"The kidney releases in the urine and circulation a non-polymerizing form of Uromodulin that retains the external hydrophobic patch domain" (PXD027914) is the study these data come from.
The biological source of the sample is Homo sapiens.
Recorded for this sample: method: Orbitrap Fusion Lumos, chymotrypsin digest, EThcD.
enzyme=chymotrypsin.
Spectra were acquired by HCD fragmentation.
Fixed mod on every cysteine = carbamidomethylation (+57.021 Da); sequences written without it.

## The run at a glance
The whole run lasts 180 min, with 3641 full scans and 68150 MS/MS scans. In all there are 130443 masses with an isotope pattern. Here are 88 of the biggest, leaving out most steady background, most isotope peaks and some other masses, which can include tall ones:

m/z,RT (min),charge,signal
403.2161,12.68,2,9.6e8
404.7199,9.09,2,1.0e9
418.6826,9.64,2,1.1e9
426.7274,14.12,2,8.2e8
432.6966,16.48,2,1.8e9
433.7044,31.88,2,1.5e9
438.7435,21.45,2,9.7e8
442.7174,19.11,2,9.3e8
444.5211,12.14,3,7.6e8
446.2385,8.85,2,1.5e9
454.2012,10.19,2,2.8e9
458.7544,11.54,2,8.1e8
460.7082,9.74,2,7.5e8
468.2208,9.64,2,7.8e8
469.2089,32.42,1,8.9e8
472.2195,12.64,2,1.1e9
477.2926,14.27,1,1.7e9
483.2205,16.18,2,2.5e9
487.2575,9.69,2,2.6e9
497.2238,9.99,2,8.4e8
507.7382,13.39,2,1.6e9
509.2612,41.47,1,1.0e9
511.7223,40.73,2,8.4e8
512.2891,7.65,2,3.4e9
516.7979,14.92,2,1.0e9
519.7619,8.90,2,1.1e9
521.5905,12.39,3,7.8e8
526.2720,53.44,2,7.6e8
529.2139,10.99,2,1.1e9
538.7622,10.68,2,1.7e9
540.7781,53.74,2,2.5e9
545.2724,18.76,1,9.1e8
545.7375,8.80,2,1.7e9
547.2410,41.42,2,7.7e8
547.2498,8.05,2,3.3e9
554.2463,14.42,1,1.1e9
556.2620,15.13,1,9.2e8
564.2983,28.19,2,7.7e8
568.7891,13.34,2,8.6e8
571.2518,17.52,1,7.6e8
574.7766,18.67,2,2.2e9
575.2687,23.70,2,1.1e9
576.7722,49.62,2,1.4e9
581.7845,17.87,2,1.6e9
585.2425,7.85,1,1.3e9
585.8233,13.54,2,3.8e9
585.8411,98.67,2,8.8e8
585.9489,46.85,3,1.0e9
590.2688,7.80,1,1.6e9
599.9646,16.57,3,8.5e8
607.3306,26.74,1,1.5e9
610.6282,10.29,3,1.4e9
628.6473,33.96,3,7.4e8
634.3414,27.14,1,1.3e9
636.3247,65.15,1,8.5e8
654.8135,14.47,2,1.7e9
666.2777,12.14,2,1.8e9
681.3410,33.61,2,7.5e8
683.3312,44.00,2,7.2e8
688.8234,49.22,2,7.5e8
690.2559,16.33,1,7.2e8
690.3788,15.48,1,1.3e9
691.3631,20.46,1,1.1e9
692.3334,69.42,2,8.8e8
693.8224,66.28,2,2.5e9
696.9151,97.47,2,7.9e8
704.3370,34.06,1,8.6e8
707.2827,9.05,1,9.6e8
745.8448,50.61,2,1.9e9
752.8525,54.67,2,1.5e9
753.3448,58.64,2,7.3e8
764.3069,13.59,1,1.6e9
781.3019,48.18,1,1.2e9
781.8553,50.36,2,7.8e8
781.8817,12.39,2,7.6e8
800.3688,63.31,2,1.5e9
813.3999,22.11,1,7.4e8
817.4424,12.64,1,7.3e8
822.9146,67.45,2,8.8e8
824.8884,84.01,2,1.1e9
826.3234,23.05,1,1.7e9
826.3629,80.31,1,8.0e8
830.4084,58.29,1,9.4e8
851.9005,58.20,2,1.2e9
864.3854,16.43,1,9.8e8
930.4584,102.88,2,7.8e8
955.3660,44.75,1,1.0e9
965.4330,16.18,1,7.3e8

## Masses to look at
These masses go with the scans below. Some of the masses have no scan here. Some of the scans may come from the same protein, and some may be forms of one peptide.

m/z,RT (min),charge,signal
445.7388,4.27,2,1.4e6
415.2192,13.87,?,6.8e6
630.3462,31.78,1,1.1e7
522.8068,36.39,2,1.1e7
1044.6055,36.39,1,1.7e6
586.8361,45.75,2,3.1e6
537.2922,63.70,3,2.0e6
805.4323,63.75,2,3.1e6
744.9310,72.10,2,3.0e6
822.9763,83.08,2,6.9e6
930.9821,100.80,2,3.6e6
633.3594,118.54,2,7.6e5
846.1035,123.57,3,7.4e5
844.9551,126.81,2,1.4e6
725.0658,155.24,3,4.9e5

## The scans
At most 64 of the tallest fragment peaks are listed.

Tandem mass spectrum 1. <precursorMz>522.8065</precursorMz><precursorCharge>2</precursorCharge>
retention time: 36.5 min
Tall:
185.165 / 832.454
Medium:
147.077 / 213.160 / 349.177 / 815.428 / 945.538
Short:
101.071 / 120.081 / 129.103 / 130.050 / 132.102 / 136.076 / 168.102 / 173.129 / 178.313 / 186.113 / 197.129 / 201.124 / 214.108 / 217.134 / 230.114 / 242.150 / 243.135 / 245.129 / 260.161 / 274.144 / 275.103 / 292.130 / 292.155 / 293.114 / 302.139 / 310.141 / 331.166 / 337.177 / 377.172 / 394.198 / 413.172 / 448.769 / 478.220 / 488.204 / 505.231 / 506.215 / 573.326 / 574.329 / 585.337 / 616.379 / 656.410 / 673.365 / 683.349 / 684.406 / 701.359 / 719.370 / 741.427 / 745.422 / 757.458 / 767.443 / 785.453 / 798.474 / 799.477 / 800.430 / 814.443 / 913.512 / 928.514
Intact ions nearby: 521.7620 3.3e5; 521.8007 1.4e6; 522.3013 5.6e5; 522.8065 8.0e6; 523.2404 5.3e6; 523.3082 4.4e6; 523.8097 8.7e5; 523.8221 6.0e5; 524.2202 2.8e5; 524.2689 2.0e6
Proposed sequence: VISERVTQL
P(correct): 0.99
Source protein: Collagen alpha-3(VI) chain (COL6A3, P12111)
Marked peaks:
* 101.07 = immonium Q
* 132.10 = y1
* 173.13 = int(IS-CO)
* 185.17 = a2
* 201.12 = int(IS)
* 213.16 = b2
* 230.11 = int(TQ)
* 242.15 = y2-H2O
* 243.14 = y2-NH3
* 260.16 = y2
* 585.34 = b5
* 616.38 = y5
* 656.41 = a6
* 684.41 = b6
* 745.42 = y6
* 757.46 = a7
* 767.44 = b7-H2O
* 785.45 = b7
* 814.44 = y7-H2O
* 815.43 = y7-NH3
* 832.45 = y7
* 913.51 = b8
* 928.51 = y8-NH3
* 945.54 = y8

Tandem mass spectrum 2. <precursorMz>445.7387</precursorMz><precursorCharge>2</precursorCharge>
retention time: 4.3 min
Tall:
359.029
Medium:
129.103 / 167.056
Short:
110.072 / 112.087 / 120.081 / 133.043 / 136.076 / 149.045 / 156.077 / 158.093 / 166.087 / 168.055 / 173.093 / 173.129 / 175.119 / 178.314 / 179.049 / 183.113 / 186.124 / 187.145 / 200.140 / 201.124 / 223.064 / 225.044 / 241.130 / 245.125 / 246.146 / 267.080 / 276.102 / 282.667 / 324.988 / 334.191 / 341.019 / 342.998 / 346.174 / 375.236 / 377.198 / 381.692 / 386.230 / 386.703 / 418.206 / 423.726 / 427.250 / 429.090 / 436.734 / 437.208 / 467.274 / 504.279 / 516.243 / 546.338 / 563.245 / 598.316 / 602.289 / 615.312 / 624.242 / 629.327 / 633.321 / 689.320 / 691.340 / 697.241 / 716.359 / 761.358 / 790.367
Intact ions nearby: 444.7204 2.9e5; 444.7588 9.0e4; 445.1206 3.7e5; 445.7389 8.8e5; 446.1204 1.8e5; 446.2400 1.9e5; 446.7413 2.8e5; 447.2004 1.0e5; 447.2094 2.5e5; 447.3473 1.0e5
Proposed sequence: TREELSR
P(correct): 0.90
Source protein: Collagen alpha-3(VI) chain (COL6A3, P12111)
Marked peaks:
* 112.09 = immonium R-NH3
* 158.09 = y1-NH3
* 175.12 = y1
* 241.13 = b2-NH3
* 245.13 = y2-NH3
* 375.24 = y3
* 386.70 = y6-NH3++
* 436.73 = p-H2O++
* 504.28 = y4
* 516.24 = b4
* 615.31 = y5-H2O
* 629.33 = b5
* 633.32 = y5
* 716.36 = b6

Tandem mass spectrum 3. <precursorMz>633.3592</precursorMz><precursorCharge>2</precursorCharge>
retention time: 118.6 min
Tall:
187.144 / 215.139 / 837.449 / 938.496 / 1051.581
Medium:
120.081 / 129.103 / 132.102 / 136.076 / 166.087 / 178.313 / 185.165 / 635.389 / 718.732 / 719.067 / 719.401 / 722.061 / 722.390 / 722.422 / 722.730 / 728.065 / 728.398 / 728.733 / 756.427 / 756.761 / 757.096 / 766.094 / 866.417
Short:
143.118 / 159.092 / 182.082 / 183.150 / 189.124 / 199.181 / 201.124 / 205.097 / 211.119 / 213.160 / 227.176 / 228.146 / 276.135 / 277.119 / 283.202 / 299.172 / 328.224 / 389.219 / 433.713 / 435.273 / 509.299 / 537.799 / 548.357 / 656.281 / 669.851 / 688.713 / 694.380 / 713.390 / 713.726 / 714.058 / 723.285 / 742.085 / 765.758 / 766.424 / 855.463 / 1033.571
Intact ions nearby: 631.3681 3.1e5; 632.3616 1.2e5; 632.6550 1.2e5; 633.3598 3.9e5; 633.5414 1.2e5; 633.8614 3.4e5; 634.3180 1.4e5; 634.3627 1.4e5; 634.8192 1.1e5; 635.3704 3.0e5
Proposed sequence: TLLTDSSIRLF
P(correct): 0.99
Source protein: Xaa-Pro aminopeptidase 2 (XPNPEP2, O43895)
Marked peaks:
* 120.08 = immonium F
* 166.09 = y1
* 187.14 = a2
* 199.18 = int(LL-CO)
* 201.12 = int(SI)
* 215.14 = b2
* 227.18 = int(LL)
* 328.22 = b3
* 435.27 = y3
* 548.36 = y4
* 635.39 = y5
* 722.42 = y6
* 837.45 = y7
* 938.50 = y8
* 1033.57 = y9-H2O
* 1051.58 = y9

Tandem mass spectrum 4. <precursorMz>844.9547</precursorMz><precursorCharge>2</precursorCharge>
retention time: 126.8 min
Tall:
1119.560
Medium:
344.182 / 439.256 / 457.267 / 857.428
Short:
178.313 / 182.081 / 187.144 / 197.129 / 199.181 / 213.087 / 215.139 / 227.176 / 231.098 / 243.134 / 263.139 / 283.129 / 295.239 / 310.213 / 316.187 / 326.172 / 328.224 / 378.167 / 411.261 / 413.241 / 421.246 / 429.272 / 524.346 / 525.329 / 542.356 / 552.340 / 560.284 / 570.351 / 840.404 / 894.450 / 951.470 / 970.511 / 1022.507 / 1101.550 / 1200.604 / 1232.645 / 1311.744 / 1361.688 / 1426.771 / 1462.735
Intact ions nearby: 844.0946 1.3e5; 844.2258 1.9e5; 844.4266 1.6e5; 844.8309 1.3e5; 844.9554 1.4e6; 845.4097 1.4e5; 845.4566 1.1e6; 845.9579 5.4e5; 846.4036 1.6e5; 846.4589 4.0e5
Proposed sequence: LLTEIPAGGRVGFDPF
P(correct): 0.99
Source protein: Xaa-Pro aminopeptidase 2 (XPNPEP2, O43895)
Marked peaks:
* 187.14 = int(LT-CO)
* 197.13 = int(LT-H2O)
* 199.18 = a2
* 213.09 = int(DP)
* 215.14 = int(LT)
* 227.18 = b2
* 231.10 = int(TE)
* 243.13 = int(EI)
* 263.14 = y2
* 310.21 = b3-H2O
* 326.17 = int(LTE-H2O)
* 328.22 = b3
* 344.18 = int(LTE)
* 378.17 = y3
* 429.27 = a4
* 439.26 = b4-H2O
* 457.27 = b4
* 542.36 = a5
* 552.34 = b5-H2O
* 560.28 = y11++
* 570.35 = b5
* 894.45 = y8
* 951.47 = y9
* 1022.51 = y10
* 1101.55 = y11-H2O
* 1119.56 = y11
* 1232.65 = y12
* 1311.74 = b13
* 1361.69 = y13
* 1426.77 = b14
* 1462.74 = y14

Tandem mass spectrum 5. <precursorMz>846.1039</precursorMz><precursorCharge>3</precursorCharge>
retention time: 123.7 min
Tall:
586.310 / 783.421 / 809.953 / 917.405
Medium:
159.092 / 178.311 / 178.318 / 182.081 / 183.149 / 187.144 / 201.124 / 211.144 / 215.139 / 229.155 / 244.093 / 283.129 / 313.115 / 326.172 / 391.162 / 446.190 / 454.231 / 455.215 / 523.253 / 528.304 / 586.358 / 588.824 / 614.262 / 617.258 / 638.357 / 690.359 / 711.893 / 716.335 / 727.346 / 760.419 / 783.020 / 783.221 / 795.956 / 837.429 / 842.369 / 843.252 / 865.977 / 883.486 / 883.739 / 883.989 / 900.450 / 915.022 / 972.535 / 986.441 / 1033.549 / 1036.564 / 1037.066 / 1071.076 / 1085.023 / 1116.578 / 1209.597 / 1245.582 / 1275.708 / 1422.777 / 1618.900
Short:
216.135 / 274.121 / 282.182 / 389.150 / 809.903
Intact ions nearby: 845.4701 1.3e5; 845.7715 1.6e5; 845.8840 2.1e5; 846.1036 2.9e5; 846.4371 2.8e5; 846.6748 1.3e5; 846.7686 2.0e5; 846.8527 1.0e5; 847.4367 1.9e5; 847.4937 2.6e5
Proposed sequence: SKSLGLPENHIVFPVPIDQCIDG selected as M+1
P(correct): 0.99
Source protein: Neutrophil gelatinase-associated lipocalin (LCN2, P80188)
Marked peaks:
* 216.14 = b2
* 326.17 = int(PID)
* 389.15 = int(CID)
* 454.23 = int(LPEN)
* 586.36 = b6
* 588.82 = b11++
* 614.26 = int(PIDQC)
* 638.36 = b12++
* 690.36 = int(PENHIV)
* 711.89 = b13++
* 727.35 = int(PIDQCI)
* 760.42 = b14++
* 809.95 = b15++
* 915.02 = b17++
* 917.41 = y8
* 972.54 = b18++
* 1036.56 = b19++
* 1037.07 = b19++ isotope
* 1116.58 = b20++
* 1275.71 = b12
* 1422.78 = b13
* 1618.90 = b15

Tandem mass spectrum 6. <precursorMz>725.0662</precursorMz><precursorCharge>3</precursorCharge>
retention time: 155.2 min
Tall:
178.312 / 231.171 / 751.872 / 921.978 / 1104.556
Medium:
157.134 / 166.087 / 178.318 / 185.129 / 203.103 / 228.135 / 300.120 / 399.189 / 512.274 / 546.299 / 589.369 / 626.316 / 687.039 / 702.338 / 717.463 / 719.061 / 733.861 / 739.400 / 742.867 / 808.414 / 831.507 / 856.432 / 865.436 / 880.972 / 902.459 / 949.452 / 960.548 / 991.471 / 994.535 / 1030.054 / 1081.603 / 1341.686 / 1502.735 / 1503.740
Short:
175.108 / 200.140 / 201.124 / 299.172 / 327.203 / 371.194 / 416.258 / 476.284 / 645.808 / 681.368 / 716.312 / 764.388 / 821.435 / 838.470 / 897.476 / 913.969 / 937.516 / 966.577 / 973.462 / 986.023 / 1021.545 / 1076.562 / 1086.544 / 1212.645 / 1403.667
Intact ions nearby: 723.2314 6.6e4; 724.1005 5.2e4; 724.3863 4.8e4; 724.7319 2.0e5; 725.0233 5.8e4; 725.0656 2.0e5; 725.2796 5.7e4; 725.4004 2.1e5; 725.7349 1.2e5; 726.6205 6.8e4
Proposed sequence: TTSTIDRESLPSDVINLVVL selected as M+1
P(correct): 0.90
Source protein: Protocadherin Fat 4 (FAT4, Q6V0I7)
Marked peaks:
* 175.11 = a2
* 203.10 = b2
* 231.17 = y2
* 300.12 = int(PSD)
* 327.20 = int(VIN)
* 399.19 = int(PSDV)
* 512.27 = int(PSDVI)
* 626.32 = int(PSDVIN)
* 702.34 = b13++
* 719.06 = p-NH3+++
* 742.87 = b14-H2O++
* 751.87 = b14++
* 808.41 = b15++
* 856.43 = b16-H2O++
* 865.44 = b16++
* 921.98 = b17++
* 973.46 = b9-H2O
* 991.47 = b9
* 1076.56 = a10
* 1086.54 = b10-H2O
* 1104.56 = b10
* 1403.67 = b13
* 1502.74 = b14
* 1503.74 = b14 isotope
Likely co-fragmented peptide: IANIGRLVEDMENKIRSTL, charge 3, m/z 724.73; its peaks: b2 185.13, b3 299.17, y4 476.28, y5 589.37, y6 717.46, y7 831.51, y8 960.55, b9 966.58, b10 1081.60, b11 1212.65, b12 1341.69

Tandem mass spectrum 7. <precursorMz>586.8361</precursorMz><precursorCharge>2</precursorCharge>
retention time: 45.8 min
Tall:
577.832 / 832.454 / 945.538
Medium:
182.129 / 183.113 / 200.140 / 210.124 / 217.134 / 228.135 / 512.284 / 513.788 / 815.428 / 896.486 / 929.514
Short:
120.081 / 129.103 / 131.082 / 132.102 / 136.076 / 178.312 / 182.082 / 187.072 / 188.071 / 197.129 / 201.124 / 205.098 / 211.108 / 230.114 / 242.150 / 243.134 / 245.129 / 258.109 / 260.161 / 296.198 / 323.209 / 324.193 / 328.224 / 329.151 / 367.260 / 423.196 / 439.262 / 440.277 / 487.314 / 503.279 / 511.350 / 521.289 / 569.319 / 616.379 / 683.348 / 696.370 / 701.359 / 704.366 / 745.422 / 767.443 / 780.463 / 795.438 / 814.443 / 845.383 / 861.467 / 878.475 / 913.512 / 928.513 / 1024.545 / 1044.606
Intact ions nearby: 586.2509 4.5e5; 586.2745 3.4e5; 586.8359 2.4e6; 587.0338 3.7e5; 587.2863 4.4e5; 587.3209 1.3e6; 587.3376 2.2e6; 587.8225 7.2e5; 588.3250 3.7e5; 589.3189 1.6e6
Compared with scan 1, the neutral mass is about 128.06 Da heavier. Recurring here: scan 1's y1, y2, y5, y6, y7 and y8. Moved by the same mass: scan 1's b7 to 913.51 (b8 here).
Proposed sequence: QVISERVTQL
P(correct): 0.99
Source protein: Collagen alpha-3(VI) chain (COL6A3, P12111)
Marked peaks:
* 132.10 = y1
* 183.11 = int(IS-H2O)
* 200.14 = a2
* 201.12 = int(IS)
* 210.12 = b2-H2O
* 211.11 = b2-NH3
* 228.14 = b2
* 230.11 = int(TQ)
* 242.15 = y2-H2O
* 243.13 = y2-NH3
* 260.16 = y2
* 323.21 = b3-H2O
* 324.19 = b3-NH3
* 512.28 = b9-H2O++
* 521.29 = b9++
* 577.83 = p-H2O++
* 616.38 = y5
* 696.37 = b6-NH3
* 745.42 = y6
* 795.44 = b7-NH3
* 814.44 = y7-H2O
* 815.43 = y7-NH3
* 832.45 = y7
* 896.49 = b8-NH3
* 913.51 = b8
* 928.51 = y8-NH3
* 945.54 = y8
* 1024.55 = b9-NH3
* 1044.61 = y9

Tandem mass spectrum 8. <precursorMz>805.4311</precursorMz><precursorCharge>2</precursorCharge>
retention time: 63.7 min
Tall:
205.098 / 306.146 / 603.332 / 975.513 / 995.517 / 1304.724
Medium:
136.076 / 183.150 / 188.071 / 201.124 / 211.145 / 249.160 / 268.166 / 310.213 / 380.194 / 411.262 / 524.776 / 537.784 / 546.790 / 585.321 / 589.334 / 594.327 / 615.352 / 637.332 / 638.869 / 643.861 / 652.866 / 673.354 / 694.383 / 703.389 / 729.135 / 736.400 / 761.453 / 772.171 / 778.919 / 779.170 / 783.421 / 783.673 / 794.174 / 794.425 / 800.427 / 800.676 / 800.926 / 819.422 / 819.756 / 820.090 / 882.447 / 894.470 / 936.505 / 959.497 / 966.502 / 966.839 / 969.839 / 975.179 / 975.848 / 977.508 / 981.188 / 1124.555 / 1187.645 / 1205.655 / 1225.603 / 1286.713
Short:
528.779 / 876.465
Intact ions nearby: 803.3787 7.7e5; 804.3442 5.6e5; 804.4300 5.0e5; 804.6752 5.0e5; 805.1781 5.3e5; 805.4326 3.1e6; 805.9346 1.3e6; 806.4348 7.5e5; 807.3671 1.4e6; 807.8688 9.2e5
Proposed sequence: ELHKEVGTTPIVTW
P(correct): 0.99
Source protein: Xaa-Pro aminopeptidase 2 (XPNPEP2, O43895)
Marked peaks:
* 183.15 = int(PI-CO)
* 201.12 = int(VT)
* 205.10 = y1
* 211.15 = int(PI)
* 306.15 = y2
* 310.21 = int(PIV)
* 380.19 = b3
* 411.26 = int(TPIV)
* 537.78 = b10-H2O++
* 546.79 = b10++
* 594.33 = b11-H2O++
* 603.33 = b11++
* 615.35 = y5
* 637.33 = b5
* 643.86 = b12-H2O++
* 652.87 = b12++
* 694.38 = b13-H2O++
* 703.39 = b13++
* 736.40 = b6
* 876.47 = b8-H2O
* 894.47 = b8
* 977.51 = b9-H2O
* 995.52 = b9
* 1187.65 = b11-H2O
* 1205.66 = b11
* 1286.71 = b12-H2O
* 1304.72 = b12

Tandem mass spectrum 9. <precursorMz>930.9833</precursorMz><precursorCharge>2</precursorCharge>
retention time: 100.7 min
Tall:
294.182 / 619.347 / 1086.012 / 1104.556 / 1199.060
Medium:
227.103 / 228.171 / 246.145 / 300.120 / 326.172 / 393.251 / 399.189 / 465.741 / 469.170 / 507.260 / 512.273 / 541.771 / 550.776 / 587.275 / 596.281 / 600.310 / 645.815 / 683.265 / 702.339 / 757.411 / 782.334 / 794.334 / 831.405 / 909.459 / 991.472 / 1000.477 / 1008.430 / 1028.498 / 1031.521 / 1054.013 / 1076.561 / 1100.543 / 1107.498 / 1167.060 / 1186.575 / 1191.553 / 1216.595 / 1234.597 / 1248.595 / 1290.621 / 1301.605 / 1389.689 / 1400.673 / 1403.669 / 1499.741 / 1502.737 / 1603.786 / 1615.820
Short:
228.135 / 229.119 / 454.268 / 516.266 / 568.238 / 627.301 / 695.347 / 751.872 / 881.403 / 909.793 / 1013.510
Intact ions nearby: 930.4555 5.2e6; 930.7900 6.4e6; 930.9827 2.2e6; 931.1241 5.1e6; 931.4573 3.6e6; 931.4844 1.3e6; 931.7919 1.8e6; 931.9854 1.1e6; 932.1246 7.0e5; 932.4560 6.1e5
Proposed sequence: TTSTIDRESLPSDVINL
P(correct): 0.90
Source protein: Protocadherin Fat 4 (FAT4, Q6V0I7)
Marked peaks:
* 228.14 = y2-H2O
* 229.12 = y2-NH3
* 246.15 = y2
* 300.12 = int(PSD)
* 399.19 = int(PSDV)
* 512.27 = int(PSDVI)
* 702.34 = b13++
* 751.87 = b14++
* 757.41 = y7
* 991.47 = b9
* 1076.56 = a10
* 1104.56 = b10
* 1403.67 = b13
* 1502.74 = b14
* 1615.82 = b15

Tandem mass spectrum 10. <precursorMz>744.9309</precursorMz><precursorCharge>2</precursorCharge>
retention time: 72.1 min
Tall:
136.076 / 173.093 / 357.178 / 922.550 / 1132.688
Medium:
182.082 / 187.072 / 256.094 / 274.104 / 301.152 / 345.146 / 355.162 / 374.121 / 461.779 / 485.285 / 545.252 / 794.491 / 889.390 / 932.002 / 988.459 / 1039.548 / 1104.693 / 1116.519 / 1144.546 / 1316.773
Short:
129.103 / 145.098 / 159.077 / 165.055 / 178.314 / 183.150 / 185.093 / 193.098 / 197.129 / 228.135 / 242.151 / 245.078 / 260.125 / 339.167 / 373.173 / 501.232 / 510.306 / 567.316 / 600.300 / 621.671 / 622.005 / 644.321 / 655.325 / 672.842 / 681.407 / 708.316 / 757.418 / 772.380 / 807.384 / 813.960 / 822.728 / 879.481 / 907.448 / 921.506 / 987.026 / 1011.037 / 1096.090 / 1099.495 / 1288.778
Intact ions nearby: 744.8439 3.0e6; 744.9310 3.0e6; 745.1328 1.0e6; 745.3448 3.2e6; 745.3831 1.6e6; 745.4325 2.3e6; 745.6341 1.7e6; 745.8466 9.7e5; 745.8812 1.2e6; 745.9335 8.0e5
Proposed sequence: SRLQPVLQPLPSPG
P(correct): 0.99
Source protein: Collagen alpha-3(VI) chain (COL6A3, P12111)
Marked peaks:
* 173.09 = y2
* 260.13 = y3
* 339.17 = y4-H2O
* 357.18 = y4
* 461.78 = b8++
* 485.29 = b4
* 510.31 = b9++
* 567.32 = y6
* 681.41 = b6
* 794.49 = b7
* 922.55 = b8
* 1104.69 = a10
* 1132.69 = b10
* 1288.78 = a12
* 1316.77 = b12

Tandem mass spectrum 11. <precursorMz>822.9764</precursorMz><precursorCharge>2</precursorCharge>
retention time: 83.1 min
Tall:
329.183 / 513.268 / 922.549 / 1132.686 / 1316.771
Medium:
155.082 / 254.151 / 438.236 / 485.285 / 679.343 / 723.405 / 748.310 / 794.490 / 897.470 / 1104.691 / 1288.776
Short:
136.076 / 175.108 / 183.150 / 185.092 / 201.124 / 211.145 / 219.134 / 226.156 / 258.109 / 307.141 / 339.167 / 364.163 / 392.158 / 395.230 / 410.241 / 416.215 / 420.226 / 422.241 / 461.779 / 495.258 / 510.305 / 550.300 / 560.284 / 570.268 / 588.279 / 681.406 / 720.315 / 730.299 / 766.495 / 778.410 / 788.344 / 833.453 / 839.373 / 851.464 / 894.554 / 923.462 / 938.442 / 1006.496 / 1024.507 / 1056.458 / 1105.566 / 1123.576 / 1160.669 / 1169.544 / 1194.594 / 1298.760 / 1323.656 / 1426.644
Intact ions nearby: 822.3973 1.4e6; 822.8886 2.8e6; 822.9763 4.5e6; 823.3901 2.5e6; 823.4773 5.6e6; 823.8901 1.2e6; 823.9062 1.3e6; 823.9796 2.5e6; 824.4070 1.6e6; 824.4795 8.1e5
Relative to scan 10, this peptide measures about 156.09 Da heavier. The peaks in common include that scan's b4, b6, b7, b8, b8++, b9++, b10 and b12. Moved by the same mass: that scan's y2 to 329.18 (y4 here), y3 to 416.22 (y5 here), y4 to 513.27 (y6 here), y6 to 723.41 (y8 here).
Proposed sequence: SRLQPVLQPLPSPGVG
P(correct): 0.99
Source protein: Collagen alpha-3(VI) chain (COL6A3, P12111)
Marked peaks:
* 155.08 = int(PG)
* 175.11 = y2
* 183.15 = int(PL-CO)
* 185.09 = int(PS)
* 211.15 = int(PL)
* 254.15 = int(PGV)
* 329.18 = y4
* 339.17 = int(PSPG)
* 395.23 = int(PLPS)
* 416.22 = y5
* 438.24 = int(PSPGV)
* 461.78 = b8++
* 485.29 = b4
* 495.26 = y6-H2O
* 510.31 = b9++
* 513.27 = y6
* 681.41 = b6
* 723.41 = y8
* 766.50 = a7
* 794.49 = b7
* 833.45 = y9-H2O
* 851.46 = y9
* 894.55 = a8
* 922.55 = b8
* 1104.69 = a10
* 1132.69 = b10
* 1160.67 = y12
* 1288.78 = a12
* 1298.76 = b12-H2O
* 1316.77 = b12

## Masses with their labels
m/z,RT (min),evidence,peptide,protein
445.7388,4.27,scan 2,TREELSR,COL6A3
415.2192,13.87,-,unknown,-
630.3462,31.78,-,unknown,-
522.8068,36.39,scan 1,VISERVTQL,COL6A3
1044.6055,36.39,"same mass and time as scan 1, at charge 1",VISERVTQL,COL6A3
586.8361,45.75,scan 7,QVISERVTQL,COL6A3
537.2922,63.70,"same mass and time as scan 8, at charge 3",ELHKEVGTTPIVTW,XPNPEP2
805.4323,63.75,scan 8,ELHKEVGTTPIVTW,XPNPEP2
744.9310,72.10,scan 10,SRLQPVLQPLPSPG,COL6A3
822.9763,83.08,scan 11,SRLQPVLQPLPSPGVG,COL6A3
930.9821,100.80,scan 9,TTSTIDRESLPSDVINL,FAT4
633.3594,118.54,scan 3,TLLTDSSIRLF,XPNPEP2
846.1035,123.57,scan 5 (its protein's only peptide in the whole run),SKSLGLPENHIVFPVPIDQCIDG selected as M+1,LCN2 (rests on one peptide)
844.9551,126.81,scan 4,LLTEIPAGGRVGFDPF,XPNPEP2
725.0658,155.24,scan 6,TTSTIDRESLPSDVINLVVL selected as M+1,FAT4

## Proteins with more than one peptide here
- Scans 1, 2, 7, 10 and 11: 5 peptides of Collagen alpha-3(VI) chain (COL6A3, P12111). These scans cover residues 1199-1229 of its 3177 residues.
- Scans 3, 4 and 8: 3 peptides of Xaa-Pro aminopeptidase 2 (XPNPEP2, O43895). These scans cover residues 130-159 and 266-276 of its 674 residues.
- Scans 6 and 9: 2 peptides of Protocadherin Fat 4 (FAT4, Q6V0I7). These scans cover residues 92-111 of its 4981 residues.